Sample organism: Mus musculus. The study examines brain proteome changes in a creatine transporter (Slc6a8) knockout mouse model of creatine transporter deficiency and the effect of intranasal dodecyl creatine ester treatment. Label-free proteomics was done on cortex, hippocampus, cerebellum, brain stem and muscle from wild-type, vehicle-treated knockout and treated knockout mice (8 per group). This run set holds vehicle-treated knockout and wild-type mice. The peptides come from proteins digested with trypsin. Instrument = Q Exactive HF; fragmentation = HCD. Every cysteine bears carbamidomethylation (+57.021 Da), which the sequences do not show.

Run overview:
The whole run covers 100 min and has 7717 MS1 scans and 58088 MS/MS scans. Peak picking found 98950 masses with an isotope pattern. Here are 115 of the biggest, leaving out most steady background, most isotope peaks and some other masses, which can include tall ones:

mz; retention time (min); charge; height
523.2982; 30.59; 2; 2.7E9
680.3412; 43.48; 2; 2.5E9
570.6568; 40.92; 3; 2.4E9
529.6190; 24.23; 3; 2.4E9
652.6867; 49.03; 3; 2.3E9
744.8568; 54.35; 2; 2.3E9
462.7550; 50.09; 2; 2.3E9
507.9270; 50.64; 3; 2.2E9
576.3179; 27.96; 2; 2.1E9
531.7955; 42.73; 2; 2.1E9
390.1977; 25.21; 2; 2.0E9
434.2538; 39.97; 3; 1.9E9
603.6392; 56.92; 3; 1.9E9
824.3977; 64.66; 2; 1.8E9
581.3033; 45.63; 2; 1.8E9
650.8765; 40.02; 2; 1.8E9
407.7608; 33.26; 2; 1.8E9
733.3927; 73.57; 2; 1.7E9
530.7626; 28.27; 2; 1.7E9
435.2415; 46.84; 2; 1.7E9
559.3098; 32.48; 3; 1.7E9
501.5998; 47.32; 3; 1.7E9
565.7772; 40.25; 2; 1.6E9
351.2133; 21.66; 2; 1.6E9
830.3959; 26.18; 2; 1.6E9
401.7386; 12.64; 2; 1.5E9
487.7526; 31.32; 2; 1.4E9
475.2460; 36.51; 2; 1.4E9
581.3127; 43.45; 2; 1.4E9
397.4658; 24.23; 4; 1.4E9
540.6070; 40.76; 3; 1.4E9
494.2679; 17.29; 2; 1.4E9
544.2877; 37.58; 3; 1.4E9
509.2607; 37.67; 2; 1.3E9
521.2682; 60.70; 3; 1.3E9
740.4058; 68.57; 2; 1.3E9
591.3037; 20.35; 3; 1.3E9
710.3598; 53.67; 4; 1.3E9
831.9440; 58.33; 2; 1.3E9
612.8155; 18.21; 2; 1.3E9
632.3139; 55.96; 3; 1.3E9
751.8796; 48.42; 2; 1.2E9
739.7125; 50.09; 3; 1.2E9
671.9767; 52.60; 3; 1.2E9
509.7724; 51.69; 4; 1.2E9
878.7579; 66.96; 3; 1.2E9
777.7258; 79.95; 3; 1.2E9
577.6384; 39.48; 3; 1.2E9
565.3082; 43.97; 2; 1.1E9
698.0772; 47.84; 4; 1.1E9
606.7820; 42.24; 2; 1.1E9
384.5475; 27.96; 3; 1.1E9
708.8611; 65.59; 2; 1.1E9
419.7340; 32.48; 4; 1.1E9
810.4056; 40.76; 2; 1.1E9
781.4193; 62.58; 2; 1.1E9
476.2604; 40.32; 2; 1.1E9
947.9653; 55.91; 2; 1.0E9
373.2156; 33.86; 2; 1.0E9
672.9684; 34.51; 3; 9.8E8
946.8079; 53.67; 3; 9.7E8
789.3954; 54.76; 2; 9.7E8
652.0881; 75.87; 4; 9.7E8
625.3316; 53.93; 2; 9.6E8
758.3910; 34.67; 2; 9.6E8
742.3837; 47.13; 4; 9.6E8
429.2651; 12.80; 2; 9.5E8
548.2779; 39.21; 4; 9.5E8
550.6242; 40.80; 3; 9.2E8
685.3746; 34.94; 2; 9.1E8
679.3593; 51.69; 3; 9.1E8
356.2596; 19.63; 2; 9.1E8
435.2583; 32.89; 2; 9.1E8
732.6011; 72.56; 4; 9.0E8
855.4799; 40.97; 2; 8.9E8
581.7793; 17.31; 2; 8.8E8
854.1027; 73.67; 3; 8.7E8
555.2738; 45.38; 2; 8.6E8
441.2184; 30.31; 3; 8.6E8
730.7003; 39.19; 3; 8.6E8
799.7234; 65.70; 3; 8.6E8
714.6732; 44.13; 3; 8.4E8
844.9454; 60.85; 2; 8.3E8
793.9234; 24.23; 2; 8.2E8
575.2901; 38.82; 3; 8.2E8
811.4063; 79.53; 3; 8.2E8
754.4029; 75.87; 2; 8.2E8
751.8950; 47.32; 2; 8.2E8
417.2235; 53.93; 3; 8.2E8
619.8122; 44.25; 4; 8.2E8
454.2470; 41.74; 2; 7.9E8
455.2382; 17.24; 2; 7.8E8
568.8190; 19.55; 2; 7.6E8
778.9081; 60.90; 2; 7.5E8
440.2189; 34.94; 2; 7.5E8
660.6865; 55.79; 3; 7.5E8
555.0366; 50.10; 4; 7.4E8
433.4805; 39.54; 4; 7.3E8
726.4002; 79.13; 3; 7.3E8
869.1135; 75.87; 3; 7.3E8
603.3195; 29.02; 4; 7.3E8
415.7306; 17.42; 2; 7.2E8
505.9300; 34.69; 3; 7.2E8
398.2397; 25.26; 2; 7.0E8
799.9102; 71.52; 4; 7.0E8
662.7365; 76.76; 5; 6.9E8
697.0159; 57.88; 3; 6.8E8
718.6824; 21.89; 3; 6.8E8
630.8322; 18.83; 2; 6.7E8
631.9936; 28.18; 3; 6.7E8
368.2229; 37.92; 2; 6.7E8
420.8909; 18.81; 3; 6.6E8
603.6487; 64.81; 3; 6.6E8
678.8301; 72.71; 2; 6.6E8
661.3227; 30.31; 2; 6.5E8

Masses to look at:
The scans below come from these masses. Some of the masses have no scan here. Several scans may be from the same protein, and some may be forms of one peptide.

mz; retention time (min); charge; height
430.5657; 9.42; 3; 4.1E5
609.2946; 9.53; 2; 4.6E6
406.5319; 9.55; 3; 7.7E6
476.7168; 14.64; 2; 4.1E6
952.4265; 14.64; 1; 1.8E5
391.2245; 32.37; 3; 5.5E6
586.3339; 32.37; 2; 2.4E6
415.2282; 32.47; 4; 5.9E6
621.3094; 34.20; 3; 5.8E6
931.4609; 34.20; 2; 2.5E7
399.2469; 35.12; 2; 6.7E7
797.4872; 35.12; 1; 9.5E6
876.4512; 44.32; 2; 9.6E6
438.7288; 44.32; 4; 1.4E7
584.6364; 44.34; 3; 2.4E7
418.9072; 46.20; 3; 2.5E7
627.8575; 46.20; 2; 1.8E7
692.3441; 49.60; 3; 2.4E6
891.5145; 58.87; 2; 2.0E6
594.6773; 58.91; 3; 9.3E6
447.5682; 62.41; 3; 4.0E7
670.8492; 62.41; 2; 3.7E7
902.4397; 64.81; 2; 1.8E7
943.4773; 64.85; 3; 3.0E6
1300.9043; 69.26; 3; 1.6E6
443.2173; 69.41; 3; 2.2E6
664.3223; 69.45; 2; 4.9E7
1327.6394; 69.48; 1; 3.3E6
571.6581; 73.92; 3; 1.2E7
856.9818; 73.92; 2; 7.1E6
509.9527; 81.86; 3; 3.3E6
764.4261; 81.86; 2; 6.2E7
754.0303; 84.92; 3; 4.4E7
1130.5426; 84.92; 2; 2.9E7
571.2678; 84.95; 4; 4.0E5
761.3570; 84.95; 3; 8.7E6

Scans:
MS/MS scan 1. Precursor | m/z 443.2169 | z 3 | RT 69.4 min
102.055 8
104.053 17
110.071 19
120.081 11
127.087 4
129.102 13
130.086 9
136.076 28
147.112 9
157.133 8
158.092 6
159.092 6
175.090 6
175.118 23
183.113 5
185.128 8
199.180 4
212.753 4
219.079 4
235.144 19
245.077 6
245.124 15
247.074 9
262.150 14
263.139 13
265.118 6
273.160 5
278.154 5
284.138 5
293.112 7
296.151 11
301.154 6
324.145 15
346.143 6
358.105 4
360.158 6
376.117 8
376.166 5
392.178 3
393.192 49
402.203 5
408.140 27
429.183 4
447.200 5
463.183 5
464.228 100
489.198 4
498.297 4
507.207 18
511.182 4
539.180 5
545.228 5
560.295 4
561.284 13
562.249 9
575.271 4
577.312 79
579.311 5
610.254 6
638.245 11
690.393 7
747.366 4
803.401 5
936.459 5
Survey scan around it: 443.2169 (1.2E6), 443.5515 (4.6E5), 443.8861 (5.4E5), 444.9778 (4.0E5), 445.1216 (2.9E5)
Peak annotations: y1 = 175.118 | y2 = 262.150 | y3 = 393.192 | y4 = 464.228 | y5 = 577.312 | y6 = 690.393 | y8 = 936.459 | b2 = 263.139 | b3 = 392.178 | b4 = 507.207 | b5 = 638.245 | y1-NH3 = 158.092 | y3-NH3 = 376.166 | y4-NH3 = 447.200 | b2-H2O = 245.124 | b4-H2O = 489.198 | a2 = 235.144 | a5 = 610.254 | internal LA-CO = 157.133 | internal LA = 185.128 | internal MS = 219.079 | internal ED = 245.077 | internal DM = 247.074 | internal YE-CO = 265.118 | internal YE = 293.112 | internal EDM-H2O = 358.105 | internal DMI = 360.158 | internal EDM = 376.117 | internal YED = 408.140 | internal YEDM = 539.180 | imm. E = 102.055 | imm. M = 104.053 | imm. Y = 136.076
Putative peptide: VYEDMILAMSR - 99%

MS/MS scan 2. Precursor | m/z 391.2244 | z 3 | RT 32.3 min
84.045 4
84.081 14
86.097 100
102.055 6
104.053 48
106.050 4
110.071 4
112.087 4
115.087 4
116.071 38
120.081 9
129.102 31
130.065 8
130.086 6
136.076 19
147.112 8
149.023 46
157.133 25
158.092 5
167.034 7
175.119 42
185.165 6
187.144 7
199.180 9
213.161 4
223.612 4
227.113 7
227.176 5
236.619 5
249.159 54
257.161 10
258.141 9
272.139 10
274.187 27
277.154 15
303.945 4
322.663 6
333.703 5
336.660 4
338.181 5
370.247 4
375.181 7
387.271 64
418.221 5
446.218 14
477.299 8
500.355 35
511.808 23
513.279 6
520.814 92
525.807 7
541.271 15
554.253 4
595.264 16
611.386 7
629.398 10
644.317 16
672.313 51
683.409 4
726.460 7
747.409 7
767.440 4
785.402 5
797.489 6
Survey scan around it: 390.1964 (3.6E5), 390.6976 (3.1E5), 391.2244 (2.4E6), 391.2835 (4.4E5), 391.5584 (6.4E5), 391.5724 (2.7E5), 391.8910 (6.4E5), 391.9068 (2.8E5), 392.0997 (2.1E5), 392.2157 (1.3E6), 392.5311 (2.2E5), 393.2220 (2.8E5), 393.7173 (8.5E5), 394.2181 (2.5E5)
Peak annotations: y1 = 175.119 | y2 = 274.187 | y3 = 387.271 | y4 = 500.355 | y5 = 629.398 | y7 = 797.489 | y8 2+ = 477.299 | y9 2+ = 520.814 | b3 = 375.181 | b4 = 446.218 | b4 2+ = 223.612 | b5 2+ = 272.139 | b6 = 672.313 | b6 2+ = 336.660 | b7 = 785.402 | y1-NH3 = 158.092 | y2-NH3 = 257.161 | y3-NH3 = 370.247 | y5-H2O = 611.386 | y9-H2O 2+ = 511.808 | a4 = 418.221 | a6 = 644.317 | internal LV-CO = 185.165 | internal IL-CO = 199.180 | internal LV = 213.161 | internal IL = 227.176 | imm. E-H2O = 84.045 | imm. L/I = 86.097 | imm. E = 102.055 | imm. M = 104.053 | imm. R-NH3 = 112.087
Putative peptide: MSRAPEILVR - 99%

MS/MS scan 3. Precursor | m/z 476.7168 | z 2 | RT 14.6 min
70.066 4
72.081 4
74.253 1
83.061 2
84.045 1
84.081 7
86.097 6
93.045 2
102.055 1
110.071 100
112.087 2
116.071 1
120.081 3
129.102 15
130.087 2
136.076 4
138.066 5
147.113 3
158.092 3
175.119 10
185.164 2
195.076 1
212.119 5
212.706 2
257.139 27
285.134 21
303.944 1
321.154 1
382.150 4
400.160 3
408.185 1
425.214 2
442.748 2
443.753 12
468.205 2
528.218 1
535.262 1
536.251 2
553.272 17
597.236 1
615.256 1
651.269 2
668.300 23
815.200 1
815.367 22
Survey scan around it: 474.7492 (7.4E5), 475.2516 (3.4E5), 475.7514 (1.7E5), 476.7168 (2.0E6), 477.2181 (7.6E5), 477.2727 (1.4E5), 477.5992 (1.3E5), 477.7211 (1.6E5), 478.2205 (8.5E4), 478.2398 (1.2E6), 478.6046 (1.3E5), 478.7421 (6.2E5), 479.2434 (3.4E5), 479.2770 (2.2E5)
Peak annotations: y1 = 175.119 | y3 = 425.214 | y4 = 553.272 | y5 = 668.300 | y6 = 815.367 | y6 2+ = 408.185 | b2 = 285.134 | b3 = 400.160 | b4 = 528.218 | b5 = 615.256 | y1-NH3 = 158.092 | y2-NH3 = 321.154 | y4-H2O = 535.262 | y4-NH3 = 536.251 | y5-NH3 = 651.269 | b3-H2O = 382.150 | b5-H2O = 597.236 | a2 = 257.139 | p-NH3 2+ = 468.205 | imm. Q-NH3 = 84.045 | imm. H = 110.071 | imm. R-NH3 = 112.087 | imm. F = 120.081 | imm. Y = 136.076
Putative peptide: HFDQSYR - 99%

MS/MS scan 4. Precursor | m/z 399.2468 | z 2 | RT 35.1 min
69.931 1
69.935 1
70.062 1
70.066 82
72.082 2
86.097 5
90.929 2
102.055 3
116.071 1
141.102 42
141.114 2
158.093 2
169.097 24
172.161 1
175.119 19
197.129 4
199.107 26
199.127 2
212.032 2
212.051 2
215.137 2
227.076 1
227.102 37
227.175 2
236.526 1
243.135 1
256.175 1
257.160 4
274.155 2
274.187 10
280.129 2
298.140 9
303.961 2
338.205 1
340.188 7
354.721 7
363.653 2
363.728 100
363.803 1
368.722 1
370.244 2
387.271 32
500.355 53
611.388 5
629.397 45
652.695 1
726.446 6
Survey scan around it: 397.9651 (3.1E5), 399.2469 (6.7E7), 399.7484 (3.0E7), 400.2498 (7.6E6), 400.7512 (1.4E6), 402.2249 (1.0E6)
Relative to scan 2, this peptide measures about 374.17 Da lighter. Recurring here: scan 2's y1, y2, y3, y4 and y5. Moved by the same mass: scan 2's b6 to 298.140 (b3 here).
Peak annotations: y1 = 175.119 | y2 = 274.187 | y3 = 387.271 | y4 = 500.355 | y5 = 629.397 | y6 = 726.446 | y6 2+ = 363.728 | b2 = 169.097 | b3 = 298.140 | y1-NH3 = 158.093 | y2-H2O = 256.175 | y2-NH3 = 257.160 | y3-NH3 = 370.244 | y5-H2O = 611.388 | y6-H2O 2+ = 354.721 | b3-H2O = 280.129 | a2 = 141.102 | internal PE-CO = 199.107 | internal EI-CO = 215.137 | internal PE = 227.102 | internal IL = 227.175 | internal EI = 243.135 | internal PEI = 340.188 | imm. P = 70.066 | imm. V = 72.082 | imm. L/I = 86.097 | imm. E = 102.055
Putative peptide: APEILVR - 99%

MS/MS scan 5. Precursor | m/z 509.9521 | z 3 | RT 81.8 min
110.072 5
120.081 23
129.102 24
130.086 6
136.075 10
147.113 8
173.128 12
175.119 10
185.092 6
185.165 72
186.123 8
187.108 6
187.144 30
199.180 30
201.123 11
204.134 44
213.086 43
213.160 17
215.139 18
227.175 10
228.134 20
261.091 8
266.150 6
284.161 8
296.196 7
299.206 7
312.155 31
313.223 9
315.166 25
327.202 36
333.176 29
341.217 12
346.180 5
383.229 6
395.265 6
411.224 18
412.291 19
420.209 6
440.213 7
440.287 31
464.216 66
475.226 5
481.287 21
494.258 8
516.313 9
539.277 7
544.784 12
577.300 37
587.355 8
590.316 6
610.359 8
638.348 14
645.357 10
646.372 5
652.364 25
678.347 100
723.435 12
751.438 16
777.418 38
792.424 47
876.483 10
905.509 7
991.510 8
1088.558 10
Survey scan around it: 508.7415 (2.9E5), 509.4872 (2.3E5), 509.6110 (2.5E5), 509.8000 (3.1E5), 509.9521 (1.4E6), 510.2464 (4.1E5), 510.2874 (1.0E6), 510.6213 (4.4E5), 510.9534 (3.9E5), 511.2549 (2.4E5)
Peak annotations: y1 = 147.113 | y2 = 204.134 | y3 = 333.176 | y4 = 464.216 | y5 = 577.300 | y6 = 678.347 | y7 = 777.418 | y8 = 876.483 | y9 = 991.510 | y10 = 1088.558 | y10 2+ = 544.784 | b2 = 213.160 | b4 = 327.202 | b5 = 440.287 | b7 = 652.364 | b8 = 751.438 | y1-H2O = 129.102 | y1-NH3 = 130.086 | y2-H2O = 186.123 | y2-NH3 = 187.108 | y3-H2O = 315.166 | a2 = 185.165 | a4 = 299.206 | a5 = 412.291 | a8 = 723.435 | internal VT-CO = 173.128 | internal PD-CO = 185.092 | internal TI-CO = 187.144 | internal VT = 201.123 | internal PD = 213.086 | internal TI = 215.139 | internal IGG = 228.134 | internal ME = 261.091 | internal PDV = 312.155 | internal IGGL = 341.217 | internal TIM = 346.180 | internal PDVV = 411.224
Putative peptide: VIGGLPDVVTIMEGK - 99%

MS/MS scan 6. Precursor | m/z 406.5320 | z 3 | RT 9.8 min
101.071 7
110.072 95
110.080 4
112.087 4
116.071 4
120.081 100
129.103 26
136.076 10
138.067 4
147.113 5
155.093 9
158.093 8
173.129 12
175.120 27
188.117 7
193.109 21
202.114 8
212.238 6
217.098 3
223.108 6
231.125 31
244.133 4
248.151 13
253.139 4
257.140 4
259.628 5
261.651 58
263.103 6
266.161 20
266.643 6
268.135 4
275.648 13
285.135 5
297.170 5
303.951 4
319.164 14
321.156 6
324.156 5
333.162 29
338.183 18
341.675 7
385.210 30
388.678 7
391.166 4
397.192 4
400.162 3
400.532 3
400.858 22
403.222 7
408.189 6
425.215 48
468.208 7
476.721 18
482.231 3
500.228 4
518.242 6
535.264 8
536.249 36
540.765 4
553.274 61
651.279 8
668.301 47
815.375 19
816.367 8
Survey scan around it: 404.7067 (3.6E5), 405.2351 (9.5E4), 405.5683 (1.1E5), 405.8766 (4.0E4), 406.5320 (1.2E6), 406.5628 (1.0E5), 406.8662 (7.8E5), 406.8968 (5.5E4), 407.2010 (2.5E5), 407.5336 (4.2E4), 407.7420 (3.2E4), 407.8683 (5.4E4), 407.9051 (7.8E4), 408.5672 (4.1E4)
Against scan 3, the neutral mass is about 265.16 Da heavier. The peaks in common include that scan's y1, y3, y4, y5, y6 and y6 2+.
Peak annotations: y1 = 175.120 | y2 = 338.183 | y3 = 425.215 | y4 = 553.274 | y5 = 668.301 | y6 = 815.375 | y6 2+ = 408.189 | y7 2+ = 476.721 | y8 2+ = 540.765 | b2 = 266.161 | b3 = 403.222 | b3 2+ = 202.114 | b4 2+ = 275.648 | b5 2+ = 333.162 | b6 2+ = 397.192 | y1-NH3 = 158.093 | y2-NH3 = 321.156 | y4-H2O = 535.264 | y4-NH3 = 536.249 | y4-H2O 2+ = 268.135 | y5-NH3 = 651.279 | y7-NH3 2+ = 468.208 | b2-H2O = 248.151 | b3-H2O = 385.210 | b3-H2O 2+ = 193.109 | b4-H2O 2+ = 266.643 | b5-H2O 2+ = 324.156 | b6-NH3 2+ = 388.678 | p-H2O 3+ = 400.532 | p-NH3 3+ = 400.858 | internal HF-CO = 257.140 | internal FD = 263.103 | internal HF = 285.135 | internal HFD = 400.162 | imm. Q = 101.071 | imm. H = 110.072 | imm. R-NH3 = 112.087 | imm. F = 120.081 | imm. Y = 136.076
Putative peptide: HKHFDQSYR - 99%

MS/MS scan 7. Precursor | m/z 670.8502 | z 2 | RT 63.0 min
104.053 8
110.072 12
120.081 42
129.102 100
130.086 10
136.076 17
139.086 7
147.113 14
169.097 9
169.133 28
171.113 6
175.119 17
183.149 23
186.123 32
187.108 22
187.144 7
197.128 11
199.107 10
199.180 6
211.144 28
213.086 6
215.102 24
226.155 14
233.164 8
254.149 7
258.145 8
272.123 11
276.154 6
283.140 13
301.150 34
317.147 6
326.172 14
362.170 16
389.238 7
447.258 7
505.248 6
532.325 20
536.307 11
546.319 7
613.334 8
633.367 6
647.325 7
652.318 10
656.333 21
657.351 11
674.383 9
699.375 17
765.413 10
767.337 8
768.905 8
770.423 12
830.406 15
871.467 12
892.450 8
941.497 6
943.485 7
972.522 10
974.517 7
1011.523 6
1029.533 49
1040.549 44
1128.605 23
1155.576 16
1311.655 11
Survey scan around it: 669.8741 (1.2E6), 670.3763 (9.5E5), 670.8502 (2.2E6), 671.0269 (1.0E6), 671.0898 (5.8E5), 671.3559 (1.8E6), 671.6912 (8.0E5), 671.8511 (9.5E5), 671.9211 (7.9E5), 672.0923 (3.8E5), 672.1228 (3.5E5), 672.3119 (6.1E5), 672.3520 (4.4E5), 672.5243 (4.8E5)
Peak annotations: y1 = 147.113 | y2 = 276.154 | y3 = 389.238 | y4 = 536.307 | y5 = 699.375 | y6 = 830.406 | y7 = 943.485 | y8 = 1040.549 | y9 = 1155.576 | b2 = 186.123 | b3 = 301.150 | y1-H2O = 129.102 | y1-NH3 = 130.086 | y2-H2O = 258.145 | b2-NH3 = 169.097 | b3-H2O = 283.140 | internal DPL = 326.172 | internal PLMY = 505.248 | internal PLMYF = 652.318 | imm. M = 104.053 | imm. F = 120.081 | imm. Y = 136.076
Putative peptide: GKDPLMYFIEK - 99%

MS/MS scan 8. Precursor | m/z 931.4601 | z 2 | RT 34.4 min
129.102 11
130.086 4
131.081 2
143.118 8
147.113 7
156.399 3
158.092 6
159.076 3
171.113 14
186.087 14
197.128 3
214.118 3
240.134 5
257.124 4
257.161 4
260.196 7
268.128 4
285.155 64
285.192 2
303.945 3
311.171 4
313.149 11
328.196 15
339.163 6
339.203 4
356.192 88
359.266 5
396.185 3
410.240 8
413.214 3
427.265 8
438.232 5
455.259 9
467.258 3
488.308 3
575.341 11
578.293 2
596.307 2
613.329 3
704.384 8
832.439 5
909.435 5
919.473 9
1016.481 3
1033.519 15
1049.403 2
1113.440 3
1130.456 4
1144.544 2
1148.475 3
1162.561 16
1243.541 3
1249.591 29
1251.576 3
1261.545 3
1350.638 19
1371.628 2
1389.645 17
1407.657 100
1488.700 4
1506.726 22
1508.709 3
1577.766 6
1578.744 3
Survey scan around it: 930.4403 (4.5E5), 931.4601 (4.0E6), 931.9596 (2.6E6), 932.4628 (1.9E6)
Peak annotations: y1 = 147.113 | y2 = 260.196 | y3 = 359.266 | y4 = 488.308 | y5 = 575.341 | y6 = 704.384 | y7 = 832.439 | y8 = 919.473 | y9 = 1033.519 | y10 = 1162.561 | y11 = 1249.591 | y12 = 1350.638 | y13 = 1407.657 | y14 = 1506.726 | y15 = 1577.766 | b2 = 171.113 | b3 = 285.155 | b4 = 356.192 | b5 = 455.259 | b7 = 613.329 | y1-H2O = 129.102 | y1-NH3 = 130.086 | y9-NH3 = 1016.481 | y10-H2O = 1144.544 | y13-H2O = 1389.645 | b3-NH3 = 268.128 | b4-NH3 = 339.163 | b5-NH3 = 438.232 | b7-NH3 = 596.307 | a2 = 143.118 | a3 = 257.161 | a4 = 328.196 | a5 = 427.265 | internal GT-CO = 131.081 | internal NA-CO = 158.092 | internal GT = 159.076 | internal NA = 186.087 | internal VN = 214.118
Putative peptide: AVNAVGTSENSQESEVIK - 99%

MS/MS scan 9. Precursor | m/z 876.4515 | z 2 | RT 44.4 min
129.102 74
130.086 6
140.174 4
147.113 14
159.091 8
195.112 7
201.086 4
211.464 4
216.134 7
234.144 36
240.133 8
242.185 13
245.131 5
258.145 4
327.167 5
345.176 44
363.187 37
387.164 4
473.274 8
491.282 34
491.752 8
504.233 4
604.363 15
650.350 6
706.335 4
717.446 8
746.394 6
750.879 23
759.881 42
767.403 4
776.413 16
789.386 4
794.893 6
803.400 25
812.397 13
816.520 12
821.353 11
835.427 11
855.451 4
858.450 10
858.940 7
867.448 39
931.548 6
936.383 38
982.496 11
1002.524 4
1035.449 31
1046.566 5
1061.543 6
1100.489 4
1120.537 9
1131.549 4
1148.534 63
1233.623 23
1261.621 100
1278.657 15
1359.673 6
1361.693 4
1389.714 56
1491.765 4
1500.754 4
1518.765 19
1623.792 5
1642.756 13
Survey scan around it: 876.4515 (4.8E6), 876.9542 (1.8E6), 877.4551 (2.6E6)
Peak annotations: y1 = 147.113 | y2 = 234.144 | y3 = 363.187 | y4 = 491.282 | y5 = 604.363 | y6 = 717.446 | y7 = 816.520 | y8 = 931.548 | y9 = 1046.566 | y12 2+ = 776.413 | b2 = 201.086 | b3 = 387.164 | b5 = 706.335 | b6 = 821.353 | b7 = 936.383 | b8 = 1035.449 | b9 = 1148.534 | b10 = 1261.621 | b11 = 1389.714 | b12 = 1518.765 | b12 2+ = 759.881 | b13 2+ = 803.400 | y1-H2O = 129.102 | y1-NH3 = 130.086 | y2-H2O = 216.134 | y3-H2O = 345.176 | y4-H2O = 473.274 | y12-H2O 2+ = 767.403 | b12-H2O = 1500.754 | b12-H2O 2+ = 750.879 | b13-NH3 2+ = 794.893 | a9 = 1120.537 | a10 = 1233.623 | p-H2O 2+ = 867.448 | internal KE-H2O = 240.133 | internal LK = 242.185 | internal KE = 258.145 | imm. W = 159.091
Putative peptide: AEWYRDDVLLKESK - 99%

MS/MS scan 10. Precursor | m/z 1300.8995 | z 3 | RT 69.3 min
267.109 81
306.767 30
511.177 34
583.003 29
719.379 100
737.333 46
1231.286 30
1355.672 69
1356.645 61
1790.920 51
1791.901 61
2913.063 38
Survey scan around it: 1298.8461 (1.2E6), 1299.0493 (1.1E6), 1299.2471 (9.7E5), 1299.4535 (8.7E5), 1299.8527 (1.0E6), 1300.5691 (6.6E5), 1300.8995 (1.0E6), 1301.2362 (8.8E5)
Peak annotations: y6 = 719.379 | y11 = 1356.645 | b2 = 267.109 | b4 = 511.177
Putative peptide: HEEDLLGYYVDCCVAGTNMWEPCN[Deamidated]HKPIGYNR as its M+2 isotope - 30% / HEEDLLGYYVDCCVAGTNMWEPCNHKPIGYNR as its M+3 isotope - 15% / HEEDLLGYYVDCCVAGTN[Deamidated]MWEPCNHKPIGYNR as its M+2 isotope - 10% / another sequence or form - 45%

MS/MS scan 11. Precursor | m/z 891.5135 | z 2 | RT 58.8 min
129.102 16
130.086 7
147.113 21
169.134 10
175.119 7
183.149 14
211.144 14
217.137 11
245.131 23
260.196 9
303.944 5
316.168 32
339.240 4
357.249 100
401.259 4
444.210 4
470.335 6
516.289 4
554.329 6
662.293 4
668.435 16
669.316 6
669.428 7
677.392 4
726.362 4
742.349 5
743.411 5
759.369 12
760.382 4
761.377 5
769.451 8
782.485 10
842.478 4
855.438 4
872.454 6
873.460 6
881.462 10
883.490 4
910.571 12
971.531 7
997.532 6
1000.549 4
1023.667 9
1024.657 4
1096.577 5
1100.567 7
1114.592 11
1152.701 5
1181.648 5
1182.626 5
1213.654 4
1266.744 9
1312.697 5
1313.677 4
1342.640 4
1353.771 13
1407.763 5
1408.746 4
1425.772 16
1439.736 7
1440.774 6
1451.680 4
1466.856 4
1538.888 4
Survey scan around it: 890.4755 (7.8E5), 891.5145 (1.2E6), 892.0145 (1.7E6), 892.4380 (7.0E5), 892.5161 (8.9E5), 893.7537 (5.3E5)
Peak annotations: y1 = 147.113 | y2 = 260.196 | y3 = 357.249 | y4 = 470.335 | y6 = 668.435 | y7 = 782.485 | y8 = 910.571 | y9 = 1023.667 | y10 = 1152.701 | y11 = 1266.744 | y12 = 1353.771 | y12 2+ = 677.392 | y13 = 1466.856 | y14 2+ = 769.451 | b2 = 245.131 | b3 = 316.168 | b5 = 516.289 | b7 = 759.369 | b8 = 872.454 | b9 = 1000.549 | b10 = 1114.592 | b12 = 1312.697 | b13 = 1425.772 | y1-H2O = 129.102 | y1-NH3 = 130.086 | y3-H2O = 339.240 | b7-NH3 = 742.349 | b8-NH3 = 855.438 | b10-H2O = 1096.577 | b13-H2O = 1407.763 | b13-NH3 = 1408.746 | a2 = 217.137 | internal IP-CO = 183.149 | internal IP = 211.144 | internal LSNE = 444.210 | b8 isotope = 873.460
Putative peptide: LMALSNEIKNPTIPLK - 99%

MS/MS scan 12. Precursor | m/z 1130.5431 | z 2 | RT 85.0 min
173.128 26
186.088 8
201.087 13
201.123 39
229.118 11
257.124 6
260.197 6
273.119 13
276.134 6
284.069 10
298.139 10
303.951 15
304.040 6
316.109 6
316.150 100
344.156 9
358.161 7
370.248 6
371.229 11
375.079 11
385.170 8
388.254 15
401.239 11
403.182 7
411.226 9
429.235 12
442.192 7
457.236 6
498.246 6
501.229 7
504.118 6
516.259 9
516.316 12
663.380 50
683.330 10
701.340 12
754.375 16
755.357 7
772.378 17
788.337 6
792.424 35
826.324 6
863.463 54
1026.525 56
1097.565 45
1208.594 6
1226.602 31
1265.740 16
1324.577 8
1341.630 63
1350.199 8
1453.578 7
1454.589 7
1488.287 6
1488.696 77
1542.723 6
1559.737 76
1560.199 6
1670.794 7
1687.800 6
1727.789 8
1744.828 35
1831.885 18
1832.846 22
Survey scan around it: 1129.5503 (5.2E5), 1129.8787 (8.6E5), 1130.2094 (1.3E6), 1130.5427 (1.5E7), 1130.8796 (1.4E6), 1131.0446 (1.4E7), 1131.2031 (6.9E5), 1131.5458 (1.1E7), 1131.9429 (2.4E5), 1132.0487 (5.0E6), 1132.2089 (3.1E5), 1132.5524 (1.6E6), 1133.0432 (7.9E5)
Peak annotations: y2 = 260.197 | y3 = 388.254 | y4 = 516.316 | y5 = 663.380 | y6 = 792.424 | y7 = 863.463 | y8 = 1026.525 | y9 = 1097.565 | y10 = 1226.602 | y11 = 1341.630 | y12 = 1488.696 | y13 = 1559.737 | y14 = 1687.800 | y15 = 1744.828 | b2 = 201.123 | b3 = 316.150 | b4 = 429.235 | b5 = 516.259 | b7 = 701.340 | b8 = 772.378 | y3-NH3 = 371.229 | y10-H2O = 1208.594 | y13-NH3 = 1542.723 | y14-NH3 = 1670.794 | y15-NH3 = 1727.789 | b3-H2O = 298.139 | b4-H2O = 411.226 | b7-H2O = 683.330 | b8-H2O = 754.375 | b8-NH3 = 755.357 | a2 = 173.128 | a4 = 401.239 | internal GQ = 186.088 | internal EA = 201.087 | internal LD = 229.118 | internal QQ = 257.124 | internal SGQ = 273.119 | internal FQ = 276.134 | internal SGQA = 344.156
Putative peptide: SLDLSGQAFDEAYAEFQQLK - 99%

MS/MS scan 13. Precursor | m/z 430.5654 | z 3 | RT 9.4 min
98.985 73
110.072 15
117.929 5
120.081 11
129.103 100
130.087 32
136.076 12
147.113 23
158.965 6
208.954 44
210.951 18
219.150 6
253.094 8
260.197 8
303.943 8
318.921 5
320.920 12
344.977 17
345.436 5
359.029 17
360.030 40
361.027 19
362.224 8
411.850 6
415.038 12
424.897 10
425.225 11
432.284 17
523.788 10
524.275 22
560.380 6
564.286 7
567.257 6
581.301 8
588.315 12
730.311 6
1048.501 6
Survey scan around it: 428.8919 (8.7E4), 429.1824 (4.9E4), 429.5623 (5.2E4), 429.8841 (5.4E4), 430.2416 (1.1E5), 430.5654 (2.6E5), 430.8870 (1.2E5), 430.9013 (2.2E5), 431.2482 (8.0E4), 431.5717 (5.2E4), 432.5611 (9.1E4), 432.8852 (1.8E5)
Peak annotations: y1 = 147.113 | y2 = 260.197 | y4 = 432.284 | y5 = 560.380 | y6 2+ = 362.224 | y9 2+ = 523.788 | y10 2+ = 581.301 | b5 = 567.257 | b6 = 730.311 | y1-H2O = 129.103 | y1-NH3 = 130.087 | p-NH3 3+ = 424.897 | imm. H = 110.072 | imm. Y = 136.076
Putative peptide: KDHGEYKATLK - 99%

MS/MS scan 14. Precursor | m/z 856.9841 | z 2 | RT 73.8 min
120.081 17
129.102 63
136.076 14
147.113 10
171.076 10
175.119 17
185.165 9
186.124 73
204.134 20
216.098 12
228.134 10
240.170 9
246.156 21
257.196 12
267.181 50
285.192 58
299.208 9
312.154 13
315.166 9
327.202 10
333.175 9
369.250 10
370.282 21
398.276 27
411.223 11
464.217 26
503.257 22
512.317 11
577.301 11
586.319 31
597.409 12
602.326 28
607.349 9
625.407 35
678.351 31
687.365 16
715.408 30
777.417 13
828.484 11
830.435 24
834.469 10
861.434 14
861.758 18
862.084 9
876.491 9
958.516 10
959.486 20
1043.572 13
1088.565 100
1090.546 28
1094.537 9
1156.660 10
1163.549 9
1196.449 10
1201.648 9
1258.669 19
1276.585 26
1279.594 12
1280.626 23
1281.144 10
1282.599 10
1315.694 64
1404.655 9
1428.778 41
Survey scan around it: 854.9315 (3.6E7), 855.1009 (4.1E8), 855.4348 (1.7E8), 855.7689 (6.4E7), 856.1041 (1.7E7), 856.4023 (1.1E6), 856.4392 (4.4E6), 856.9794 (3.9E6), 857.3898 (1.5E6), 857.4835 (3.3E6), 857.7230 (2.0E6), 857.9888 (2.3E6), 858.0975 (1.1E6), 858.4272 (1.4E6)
Relative to scan 5, the neutral mass is about 185.12 Da heavier. The peaks in common include scan 5's y2, y3, y4, y5, y6, y7, y8 and y10. Shifted by that mass: scan 5's b2 to 398.276 (b4 here), b4 to 512.317 (b6 here), b5 to 625.407 (b7 here).
Peak annotations: y1 = 147.113 | y2 = 204.134 | y3 = 333.175 | y4 = 464.217 | y5 = 577.301 | y6 = 678.351 | y7 = 777.417 | y8 = 876.491 | y10 = 1088.565 | y11 = 1201.648 | y12 = 1258.669 | y13 = 1315.694 | y14 = 1428.778 | b2 = 186.124 | b3 = 285.192 | b4 = 398.276 | b6 = 512.317 | b7 = 625.407 | y1-H2O = 129.102 | y3-H2O = 315.166 | b3-H2O = 267.181 | a3 = 257.196 | a4 = 370.282 | a7 = 597.409 | internal IGG = 228.134 | internal PDV = 312.154 | internal VIGG = 327.202 | internal PDVV = 411.223
Putative peptide: GKVIGGLPDVVTIMEGK - 99%

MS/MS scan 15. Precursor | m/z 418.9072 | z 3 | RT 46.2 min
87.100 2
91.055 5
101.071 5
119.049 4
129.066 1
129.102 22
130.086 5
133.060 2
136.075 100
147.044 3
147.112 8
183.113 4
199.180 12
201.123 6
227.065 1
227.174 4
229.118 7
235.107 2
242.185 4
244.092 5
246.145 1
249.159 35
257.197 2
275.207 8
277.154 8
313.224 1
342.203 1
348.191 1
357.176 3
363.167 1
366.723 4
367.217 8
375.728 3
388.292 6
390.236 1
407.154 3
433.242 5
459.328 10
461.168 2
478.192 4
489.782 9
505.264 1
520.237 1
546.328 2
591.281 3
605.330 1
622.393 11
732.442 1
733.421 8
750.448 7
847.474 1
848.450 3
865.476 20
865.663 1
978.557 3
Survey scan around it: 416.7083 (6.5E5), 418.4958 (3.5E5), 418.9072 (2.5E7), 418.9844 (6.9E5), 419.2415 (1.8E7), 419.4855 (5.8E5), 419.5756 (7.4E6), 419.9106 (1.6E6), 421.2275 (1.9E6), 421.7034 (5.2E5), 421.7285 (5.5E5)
Peak annotations: y1 = 147.112 | y2 = 275.207 | y3 = 388.292 | y4 = 459.328 | y5 = 622.393 | y6 = 750.448 | y6 2+ = 375.728 | y7 = 865.476 | y7 2+ = 433.242 | y8 = 978.557 | y8 2+ = 489.782 | y9 2+ = 546.328 | b2 = 277.154 | b3 = 390.236 | b4 = 505.264 | y1-H2O = 129.102 | y1-NH3 = 130.086 | y2-H2O = 257.197 | y6-NH3 = 733.421 | y6-NH3 2+ = 367.217 | y7-NH3 = 848.450 | a2 = 249.159 | internal LL-CO = 199.180 | internal LD-CO = 201.123 | internal LL = 227.174 | internal LD = 229.118 | internal YA = 235.107 | internal LK = 242.185 | internal DQ = 244.092 | internal ALK = 313.224 | internal LLD = 342.203 | internal YAL = 348.191 | internal LDQ = 357.176 | internal QYA = 363.167 | internal DQY = 407.154 | internal DQYA = 478.192 | internal LDQY = 520.237 | imm. Q = 101.071 | imm. Y = 136.075
Putative peptide: YLLDQYALKK - 99%

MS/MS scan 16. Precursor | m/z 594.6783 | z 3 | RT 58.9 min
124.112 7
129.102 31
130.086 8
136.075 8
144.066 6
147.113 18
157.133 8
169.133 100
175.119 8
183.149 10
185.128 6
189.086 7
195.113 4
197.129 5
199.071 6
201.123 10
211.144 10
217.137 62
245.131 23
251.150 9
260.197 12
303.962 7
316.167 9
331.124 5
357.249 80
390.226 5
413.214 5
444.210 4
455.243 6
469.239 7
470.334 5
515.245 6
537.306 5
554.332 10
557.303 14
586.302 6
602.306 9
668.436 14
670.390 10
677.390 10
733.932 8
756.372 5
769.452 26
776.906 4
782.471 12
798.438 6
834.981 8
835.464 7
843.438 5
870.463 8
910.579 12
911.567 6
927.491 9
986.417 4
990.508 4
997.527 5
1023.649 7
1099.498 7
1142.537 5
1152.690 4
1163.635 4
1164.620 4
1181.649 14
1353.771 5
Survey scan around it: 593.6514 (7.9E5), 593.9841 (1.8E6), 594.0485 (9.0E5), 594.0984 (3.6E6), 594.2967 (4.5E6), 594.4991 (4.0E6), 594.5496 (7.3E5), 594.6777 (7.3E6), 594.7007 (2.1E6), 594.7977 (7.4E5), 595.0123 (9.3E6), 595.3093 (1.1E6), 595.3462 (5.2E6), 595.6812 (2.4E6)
The same neutral mass as scan 11, at another charge and at about the same time. The peaks in common include that scan's y6, y7, y8, y9, y10, y12, y12 2+ and y14 2+.
Peak annotations: y1 = 147.113 | y2 = 260.197 | y3 = 357.249 | y4 = 470.334 | y6 = 668.436 | y7 = 782.471 | y8 = 910.579 | y9 = 1023.649 | y10 = 1152.690 | y12 = 1353.771 | y12 2+ = 677.390 | y13 2+ = 733.932 | y14 2+ = 769.452 | b2 = 245.131 | b3 = 316.167 | y1-H2O = 129.102 | y1-NH3 = 130.086 | a2 = 217.137 | internal AL-CO = 157.133 | internal IP-CO = 183.149 | internal AL = 185.128 | internal LS = 201.123 | internal IP = 211.144 | internal SNE = 331.124 | internal LSNE = 444.210
Putative peptide: LMALSNEIKNPTIPLK - 99%

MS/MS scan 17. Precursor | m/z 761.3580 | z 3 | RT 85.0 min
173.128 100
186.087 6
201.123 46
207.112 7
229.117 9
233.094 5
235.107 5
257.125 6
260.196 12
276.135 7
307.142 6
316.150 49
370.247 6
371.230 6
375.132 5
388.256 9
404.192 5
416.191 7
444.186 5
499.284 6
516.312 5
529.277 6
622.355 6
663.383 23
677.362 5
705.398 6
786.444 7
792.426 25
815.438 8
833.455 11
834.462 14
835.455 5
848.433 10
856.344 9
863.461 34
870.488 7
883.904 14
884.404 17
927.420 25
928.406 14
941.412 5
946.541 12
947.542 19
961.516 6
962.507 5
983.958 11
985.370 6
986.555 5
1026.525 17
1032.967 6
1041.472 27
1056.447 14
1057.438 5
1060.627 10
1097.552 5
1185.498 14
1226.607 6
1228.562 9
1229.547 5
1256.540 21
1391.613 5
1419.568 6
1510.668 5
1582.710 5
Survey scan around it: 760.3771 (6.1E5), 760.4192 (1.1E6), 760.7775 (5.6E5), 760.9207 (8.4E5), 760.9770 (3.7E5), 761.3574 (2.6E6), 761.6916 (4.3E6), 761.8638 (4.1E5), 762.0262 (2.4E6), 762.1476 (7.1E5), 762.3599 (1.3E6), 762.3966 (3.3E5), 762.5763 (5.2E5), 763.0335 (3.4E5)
Against scan 12, this peptide measures about 21.98 Da heavier. Recurring here: that scan's y3, y4, y5, y6, y7, y8, y9 and y10. Moved by the same mass: that scan's y12 to 1510.668.
Peak annotations: y2 = 260.196 | y3 = 388.256 | y4 = 516.312 | y5 = 663.383 | y6 = 792.426 | y7 = 863.461 | y8 = 1026.525 | y9 = 1097.552 | y10 = 1226.607 | y12 = 1510.668 | y15 2+ = 883.904 | y16 2+ = 927.420 | y17 2+ = 983.958 | y18 2+ = 1041.472 | b2 = 201.123 | b3 = 316.150 | b10 = 1056.447 | b11 = 1185.498 | b12 = 1256.540 | y3-H2O = 370.247 | y3-NH3 = 371.230 | y4-NH3 = 499.284 | y18-NH3 2+ = 1032.967 | a2 = 173.128 | internal GQ = 186.087 | internal AY-CO = 207.112 | internal LD = 229.117 | internal AY = 235.107 | internal QQ = 257.125 | internal FQ = 276.135 | internal FQQ = 404.192 | y15 2+ isotope = 884.404
Putative peptide: SLDLSGQAFDEAYAEFQQLK with a sodium ion in place of a proton (+21.982 Da) (unlocalised) - 90%

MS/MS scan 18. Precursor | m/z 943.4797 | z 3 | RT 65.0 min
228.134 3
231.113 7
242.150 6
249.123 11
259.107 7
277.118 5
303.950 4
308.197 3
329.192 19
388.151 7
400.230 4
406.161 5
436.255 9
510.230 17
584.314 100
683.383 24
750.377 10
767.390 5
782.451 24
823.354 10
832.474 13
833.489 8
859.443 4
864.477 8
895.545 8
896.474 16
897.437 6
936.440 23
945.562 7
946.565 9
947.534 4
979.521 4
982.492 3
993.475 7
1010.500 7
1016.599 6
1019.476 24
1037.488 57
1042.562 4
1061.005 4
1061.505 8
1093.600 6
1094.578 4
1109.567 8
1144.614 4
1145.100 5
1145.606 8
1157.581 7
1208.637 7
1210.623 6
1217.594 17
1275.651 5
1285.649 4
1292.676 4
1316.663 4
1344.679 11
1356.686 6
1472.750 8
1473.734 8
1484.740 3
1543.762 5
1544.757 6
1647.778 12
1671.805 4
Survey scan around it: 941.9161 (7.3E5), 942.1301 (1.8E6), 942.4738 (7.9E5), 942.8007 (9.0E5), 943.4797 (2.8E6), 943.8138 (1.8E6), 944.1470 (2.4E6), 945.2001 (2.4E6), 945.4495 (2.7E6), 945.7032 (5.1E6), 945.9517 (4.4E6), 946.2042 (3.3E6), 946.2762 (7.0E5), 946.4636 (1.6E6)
Peak annotations: y3 = 329.192 | y4 = 400.230 | y6 = 584.314 | y7 = 683.383 | y8 = 782.451 | y9 = 895.545 | y10 = 1042.562 | y11 = 1157.581 | y12 = 1285.649 | y13 = 1356.686 | y14 = 1484.740 | y17 2+ = 896.474 | y23 2+ = 1217.594 | b5 = 510.230 | b8 = 823.354 | b9 = 936.440 | b10 = 1037.488 | b13 = 1344.679 | b14 = 1472.750 | b15 = 1543.762 | b16 = 1671.805 | y11-CH4SO = 1093.600 | y17-CH4SO 2+ = 864.477 | b10-H2O = 1019.476 | internal IQ = 242.150 | internal PPI = 308.197 | internal PPIQ = 436.255 | b15 isotope = 1544.757
Putative peptide: HGLSDPSEITPPIQAQDM[Oxidation]IVVPSAPGR - 99%

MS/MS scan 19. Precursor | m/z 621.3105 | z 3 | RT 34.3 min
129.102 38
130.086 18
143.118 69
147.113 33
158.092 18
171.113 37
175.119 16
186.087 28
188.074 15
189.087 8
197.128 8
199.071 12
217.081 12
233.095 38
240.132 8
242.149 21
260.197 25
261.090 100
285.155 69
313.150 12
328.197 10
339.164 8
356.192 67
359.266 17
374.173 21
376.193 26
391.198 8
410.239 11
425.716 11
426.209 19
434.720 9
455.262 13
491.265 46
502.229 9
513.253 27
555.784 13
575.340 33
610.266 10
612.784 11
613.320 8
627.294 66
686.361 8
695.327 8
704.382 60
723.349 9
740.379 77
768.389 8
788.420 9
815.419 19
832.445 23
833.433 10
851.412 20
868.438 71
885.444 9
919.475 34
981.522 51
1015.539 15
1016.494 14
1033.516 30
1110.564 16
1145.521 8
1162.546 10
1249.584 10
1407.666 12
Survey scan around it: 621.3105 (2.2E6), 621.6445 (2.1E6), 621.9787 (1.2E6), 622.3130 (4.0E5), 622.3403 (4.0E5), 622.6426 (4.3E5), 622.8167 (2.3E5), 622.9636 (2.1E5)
The same neutral mass as scan 8, in a different charge state and at about the same time. Recurring here: that scan's y5, y6, y7, y8, y9, y10, y11 and y13.
Peak annotations: y1 = 147.113 | y2 = 260.197 | y3 = 359.266 | y5 = 575.340 | y6 = 704.382 | y7 = 832.445 | y8 = 919.475 | y9 = 1033.516 | y10 = 1162.546 | y11 = 1249.584 | y13 = 1407.666 | b2 = 171.113 | b3 = 285.155 | b4 = 356.192 | b5 = 455.262 | y1-H2O = 129.102 | y1-NH3 = 130.086 | y7-NH3 = 815.419 | y9-NH3 = 1016.494 | y10-NH3 = 1145.521 | y13-H2O 2+ = 695.327 | b4-NH3 = 339.164 | a2 = 143.118 | a4 = 328.197 | internal NA-CO = 158.092 | internal NA = 186.087 | internal TS = 189.087 | internal SE-H2O = 199.071 | internal SE = 217.081
Putative peptide: AVNAVGTSENSQESEVIK - 99%

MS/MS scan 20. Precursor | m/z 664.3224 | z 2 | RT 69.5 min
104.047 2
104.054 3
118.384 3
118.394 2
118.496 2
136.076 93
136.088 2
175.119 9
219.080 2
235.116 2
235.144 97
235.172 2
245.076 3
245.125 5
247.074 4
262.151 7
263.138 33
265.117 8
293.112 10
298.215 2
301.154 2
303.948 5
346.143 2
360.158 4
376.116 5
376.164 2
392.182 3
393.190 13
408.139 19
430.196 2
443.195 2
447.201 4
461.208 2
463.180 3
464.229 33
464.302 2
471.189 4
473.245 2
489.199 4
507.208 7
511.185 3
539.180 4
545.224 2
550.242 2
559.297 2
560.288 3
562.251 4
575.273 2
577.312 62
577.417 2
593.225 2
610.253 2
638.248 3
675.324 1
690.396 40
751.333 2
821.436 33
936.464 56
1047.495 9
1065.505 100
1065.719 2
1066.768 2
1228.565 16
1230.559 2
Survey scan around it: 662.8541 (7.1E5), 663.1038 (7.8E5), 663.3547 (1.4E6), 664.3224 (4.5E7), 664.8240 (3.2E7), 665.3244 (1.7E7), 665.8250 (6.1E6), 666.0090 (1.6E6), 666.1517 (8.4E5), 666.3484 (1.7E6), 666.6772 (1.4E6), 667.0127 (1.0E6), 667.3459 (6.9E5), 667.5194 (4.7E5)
The same neutral mass as scan 1, in a different charge state and at about the same time. The peaks in common include that scan's b5, y1, y2, y3, y4, y5, y6 and y8.
Peak annotations: y1 = 175.119 | y2 = 262.151 | y3 = 393.190 | y4 = 464.229 | y5 = 577.312 | y6 = 690.396 | y7 = 821.436 | y8 = 936.464 | y9 = 1065.505 | y10 = 1228.565 | b2 = 263.138 | b3 = 392.182 | b4 = 507.208 | b5 = 638.248 | b6 = 751.333 | y3-NH3 = 376.164 | y4-NH3 = 447.201 | y5-H2O = 559.297 | y5-NH3 = 560.288 | y9-H2O = 1047.495 | b2-H2O = 245.125 | b4-H2O = 489.199 | a2 = 235.144 | a5 = 610.253 | internal MS = 219.080 | internal ED = 245.076 | internal DM = 247.074 | internal YE-CO = 265.117 | internal YE = 293.112 | internal DMI = 360.158 | internal EDM = 376.116 | internal YED = 408.139 | internal DMIL = 473.245 | internal YEDM = 539.180 | imm. M = 104.054 | imm. Y = 136.076
Putative peptide: VYEDMILAMSR - 99%

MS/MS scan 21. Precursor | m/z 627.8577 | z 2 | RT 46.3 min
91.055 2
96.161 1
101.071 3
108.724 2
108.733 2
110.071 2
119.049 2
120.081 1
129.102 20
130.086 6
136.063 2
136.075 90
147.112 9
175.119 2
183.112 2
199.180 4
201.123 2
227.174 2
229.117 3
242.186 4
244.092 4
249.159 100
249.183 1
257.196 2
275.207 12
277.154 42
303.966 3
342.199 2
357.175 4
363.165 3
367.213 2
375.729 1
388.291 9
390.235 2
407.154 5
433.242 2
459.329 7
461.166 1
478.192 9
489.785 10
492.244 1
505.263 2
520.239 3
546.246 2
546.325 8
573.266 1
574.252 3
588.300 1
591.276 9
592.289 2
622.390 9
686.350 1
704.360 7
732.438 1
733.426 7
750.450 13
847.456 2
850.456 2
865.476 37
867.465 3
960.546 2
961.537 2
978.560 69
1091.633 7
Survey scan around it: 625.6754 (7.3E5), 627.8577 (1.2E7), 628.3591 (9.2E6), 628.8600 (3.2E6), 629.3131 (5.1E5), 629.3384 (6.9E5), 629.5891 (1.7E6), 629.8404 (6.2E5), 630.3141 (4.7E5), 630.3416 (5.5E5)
The same neutral mass as scan 15, in a different charge state and at about the same time. Shared peaks include scan 15's y5, y6, y6 2+, y7, y7 2+, y8, y8 2+ and y9 2+.
Peak annotations: y1 = 147.112 | y2 = 275.207 | y3 = 388.291 | y4 = 459.329 | y5 = 622.390 | y6 = 750.450 | y6 2+ = 375.729 | y7 = 865.476 | y7 2+ = 433.242 | y8 = 978.560 | y8 2+ = 489.785 | y9 2+ = 546.325 | b2 = 277.154 | b3 = 390.235 | b4 = 505.263 | y1-H2O = 129.102 | y1-NH3 = 130.086 | y2-H2O = 257.196 | y6-NH3 = 733.426 | y6-NH3 2+ = 367.213 | y8-H2O = 960.546 | y8-NH3 = 961.537 | a2 = 249.159 | internal LL-CO = 199.180 | internal LD-CO = 201.123 | internal LL = 227.174 | internal LD = 229.117 | internal LK = 242.186 | internal DQ = 244.092 | internal LLD = 342.199 | internal LDQ = 357.175 | internal QYA = 363.165 | internal DQY = 407.154 | internal DQYA = 478.192 | internal LDQY = 520.239 | imm. Q = 101.071 | imm. Y = 136.075
Putative peptide: YLLDQYALKK - 99%

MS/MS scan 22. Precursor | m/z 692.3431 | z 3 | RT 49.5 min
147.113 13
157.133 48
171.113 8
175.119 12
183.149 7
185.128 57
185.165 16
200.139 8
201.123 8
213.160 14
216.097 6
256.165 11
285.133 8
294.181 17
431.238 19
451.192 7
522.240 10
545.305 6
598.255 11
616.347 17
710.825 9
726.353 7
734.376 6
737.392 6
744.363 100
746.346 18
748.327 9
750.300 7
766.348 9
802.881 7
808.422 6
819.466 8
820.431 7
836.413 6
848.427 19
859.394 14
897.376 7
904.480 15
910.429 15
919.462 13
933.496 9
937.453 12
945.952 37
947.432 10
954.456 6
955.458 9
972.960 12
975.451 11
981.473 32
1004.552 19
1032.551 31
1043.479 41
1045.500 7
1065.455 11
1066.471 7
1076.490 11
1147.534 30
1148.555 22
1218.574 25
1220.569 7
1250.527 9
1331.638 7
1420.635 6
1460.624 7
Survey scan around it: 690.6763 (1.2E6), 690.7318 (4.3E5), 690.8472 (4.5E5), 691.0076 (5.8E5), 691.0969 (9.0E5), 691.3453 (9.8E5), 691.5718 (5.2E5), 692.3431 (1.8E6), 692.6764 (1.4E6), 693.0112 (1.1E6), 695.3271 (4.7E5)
Peak annotations: no assignments
Putative peptide: unassigned

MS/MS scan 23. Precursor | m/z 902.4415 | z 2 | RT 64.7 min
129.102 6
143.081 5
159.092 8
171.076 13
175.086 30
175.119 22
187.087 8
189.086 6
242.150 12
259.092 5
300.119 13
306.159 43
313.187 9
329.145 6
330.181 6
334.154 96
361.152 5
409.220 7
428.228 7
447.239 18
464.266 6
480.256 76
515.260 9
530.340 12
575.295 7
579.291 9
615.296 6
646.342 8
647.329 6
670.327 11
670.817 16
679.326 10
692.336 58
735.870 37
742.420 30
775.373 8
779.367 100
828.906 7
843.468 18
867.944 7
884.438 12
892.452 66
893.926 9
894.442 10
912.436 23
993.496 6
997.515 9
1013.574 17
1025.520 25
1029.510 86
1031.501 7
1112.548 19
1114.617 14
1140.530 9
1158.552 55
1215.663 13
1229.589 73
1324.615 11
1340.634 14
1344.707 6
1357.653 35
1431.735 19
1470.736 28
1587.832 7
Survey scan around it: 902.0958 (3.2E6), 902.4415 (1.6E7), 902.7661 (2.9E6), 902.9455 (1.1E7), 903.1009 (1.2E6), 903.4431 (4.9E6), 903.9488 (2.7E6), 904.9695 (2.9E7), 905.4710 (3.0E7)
Peak annotations: y1 = 175.119 | y3 = 409.220 | y4 = 480.256 | y6 = 692.336 | y7 = 779.367 | y8 = 892.452 | y9 = 1029.510 | y9 2+ = 515.260 | y10 = 1158.552 | y11 = 1229.589 | y11 2+ = 615.296 | y12 = 1357.653 | y12 2+ = 679.326 | y13 = 1470.736 | y13 2+ = 735.870 | y14 2+ = 828.906 | b2 = 334.154 | b3 = 447.239 | b4 = 575.295 | b5 = 646.342 | b6 = 775.373 | b7 = 912.436 | b8 = 1025.520 | b9 = 1112.548 | b11 = 1324.615 | y10-H2O = 1140.530 | y12-NH3 = 1340.634 | y12-H2O 2+ = 670.327 | y12-NH3 2+ = 670.817 | a2 = 306.159 | a7 = 884.438 | p-NH3 2+ = 893.926 | internal LQ = 242.150 | internal SPD = 300.119 | internal LQA = 313.187 | internal QAE = 329.145 | internal WLQ = 428.228 | imm. W = 159.092
Putative peptide: FWLQAEHLSPDASFR - 99%
Probable co-eluting peptide: STEECLSYFGVSETTGLTPDQVKR (3+), giving b2 = 189.086 | y4 = 530.340 | y6 = 742.420 | y7 = 843.468 | y9 = 1013.574 | y10 = 1114.617 | y11 = 1215.663 | y12 = 1344.707 | y13 = 1431.735 | y15 = 1587.832

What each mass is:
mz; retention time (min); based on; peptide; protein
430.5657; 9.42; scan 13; KDHGEYKATLK; Myom2
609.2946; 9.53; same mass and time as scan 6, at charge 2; HKHFDQSYR; Myom2
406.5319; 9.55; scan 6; HKHFDQSYR; Myom2
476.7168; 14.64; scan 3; HFDQSYR; Myom2
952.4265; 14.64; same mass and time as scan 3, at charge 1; HFDQSYR; Myom2
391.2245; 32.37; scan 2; MSRAPEILVR; Myom2
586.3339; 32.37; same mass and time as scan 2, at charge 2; MSRAPEILVR; Myom2
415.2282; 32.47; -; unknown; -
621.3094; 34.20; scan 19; AVNAVGTSENSQESEVIK; Myom2
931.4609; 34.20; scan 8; AVNAVGTSENSQESEVIK; Myom2
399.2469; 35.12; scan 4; APEILVR; Myom2
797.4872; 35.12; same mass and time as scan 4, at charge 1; APEILVR; Myom2
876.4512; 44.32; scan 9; AEWYRDDVLLKESK; Myom2
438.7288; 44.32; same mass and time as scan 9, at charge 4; AEWYRDDVLLKESK; Myom2
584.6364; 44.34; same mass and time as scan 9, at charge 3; AEWYRDDVLLKESK; Myom2
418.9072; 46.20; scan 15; YLLDQYALKK; Myom2
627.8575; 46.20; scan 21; YLLDQYALKK; Myom2
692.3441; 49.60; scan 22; unknown; -
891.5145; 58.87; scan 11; LMALSNEIKNPTIPLK; Myom2
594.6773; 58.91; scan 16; LMALSNEIKNPTIPLK; Myom2
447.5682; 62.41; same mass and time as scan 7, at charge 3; GKDPLMYFIEK; Myom2
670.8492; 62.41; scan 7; GKDPLMYFIEK; Myom2
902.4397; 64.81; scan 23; FWLQAEHLSPDASFR; Myom2
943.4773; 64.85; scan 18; HGLSDPSEITPPIQAQDM[Oxidation]IVVPSAPGR; Myom2
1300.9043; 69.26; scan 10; HEEDLLGYYVDCCVAGTNMWEPCN[Deamidated]HKPIGYNR as its M+2 isotope (only a guess); Myom2, if the peptide is right
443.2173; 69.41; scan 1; VYEDMILAMSR; Myom2
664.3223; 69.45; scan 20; VYEDMILAMSR; Myom2
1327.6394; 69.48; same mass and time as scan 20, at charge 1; VYEDMILAMSR; Myom2
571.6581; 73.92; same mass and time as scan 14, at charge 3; GKVIGGLPDVVTIMEGK; Myom2
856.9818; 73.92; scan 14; GKVIGGLPDVVTIMEGK; Myom2
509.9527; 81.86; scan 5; VIGGLPDVVTIMEGK; Myom2
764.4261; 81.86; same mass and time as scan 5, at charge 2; VIGGLPDVVTIMEGK; Myom2
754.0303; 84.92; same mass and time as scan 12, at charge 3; SLDLSGQAFDEAYAEFQQLK; Myom2
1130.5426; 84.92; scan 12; SLDLSGQAFDEAYAEFQQLK; Myom2
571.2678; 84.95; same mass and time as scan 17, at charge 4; SLDLSGQAFDEAYAEFQQLK and a sodium ion in place of a proton (+21.982 Da), position not fixed by the fragments; Myom2
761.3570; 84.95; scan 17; SLDLSGQAFDEAYAEFQQLK + a sodium ion in place of a proton (+21.982 Da) (site open); Myom2

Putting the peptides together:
- Scans 1, 2, 3, 4, 5, 6, 7, 8, 9, 11, 12, 13, 14, 15, 16, 17, 18, 19, 20, 21 and 23: 16 peptides of Myomesin 2 (Myom2, Q14BI5). These scans cover residues 13-21, 27-36, 150-159, 314-327, 538-548, 591-617, 686-703, 1004-1019, 1034-1048, 1193-1203, 1219-1229, 1315-1334 and 1344-1360 of its 1463 residues. Scan 10 may belong here too.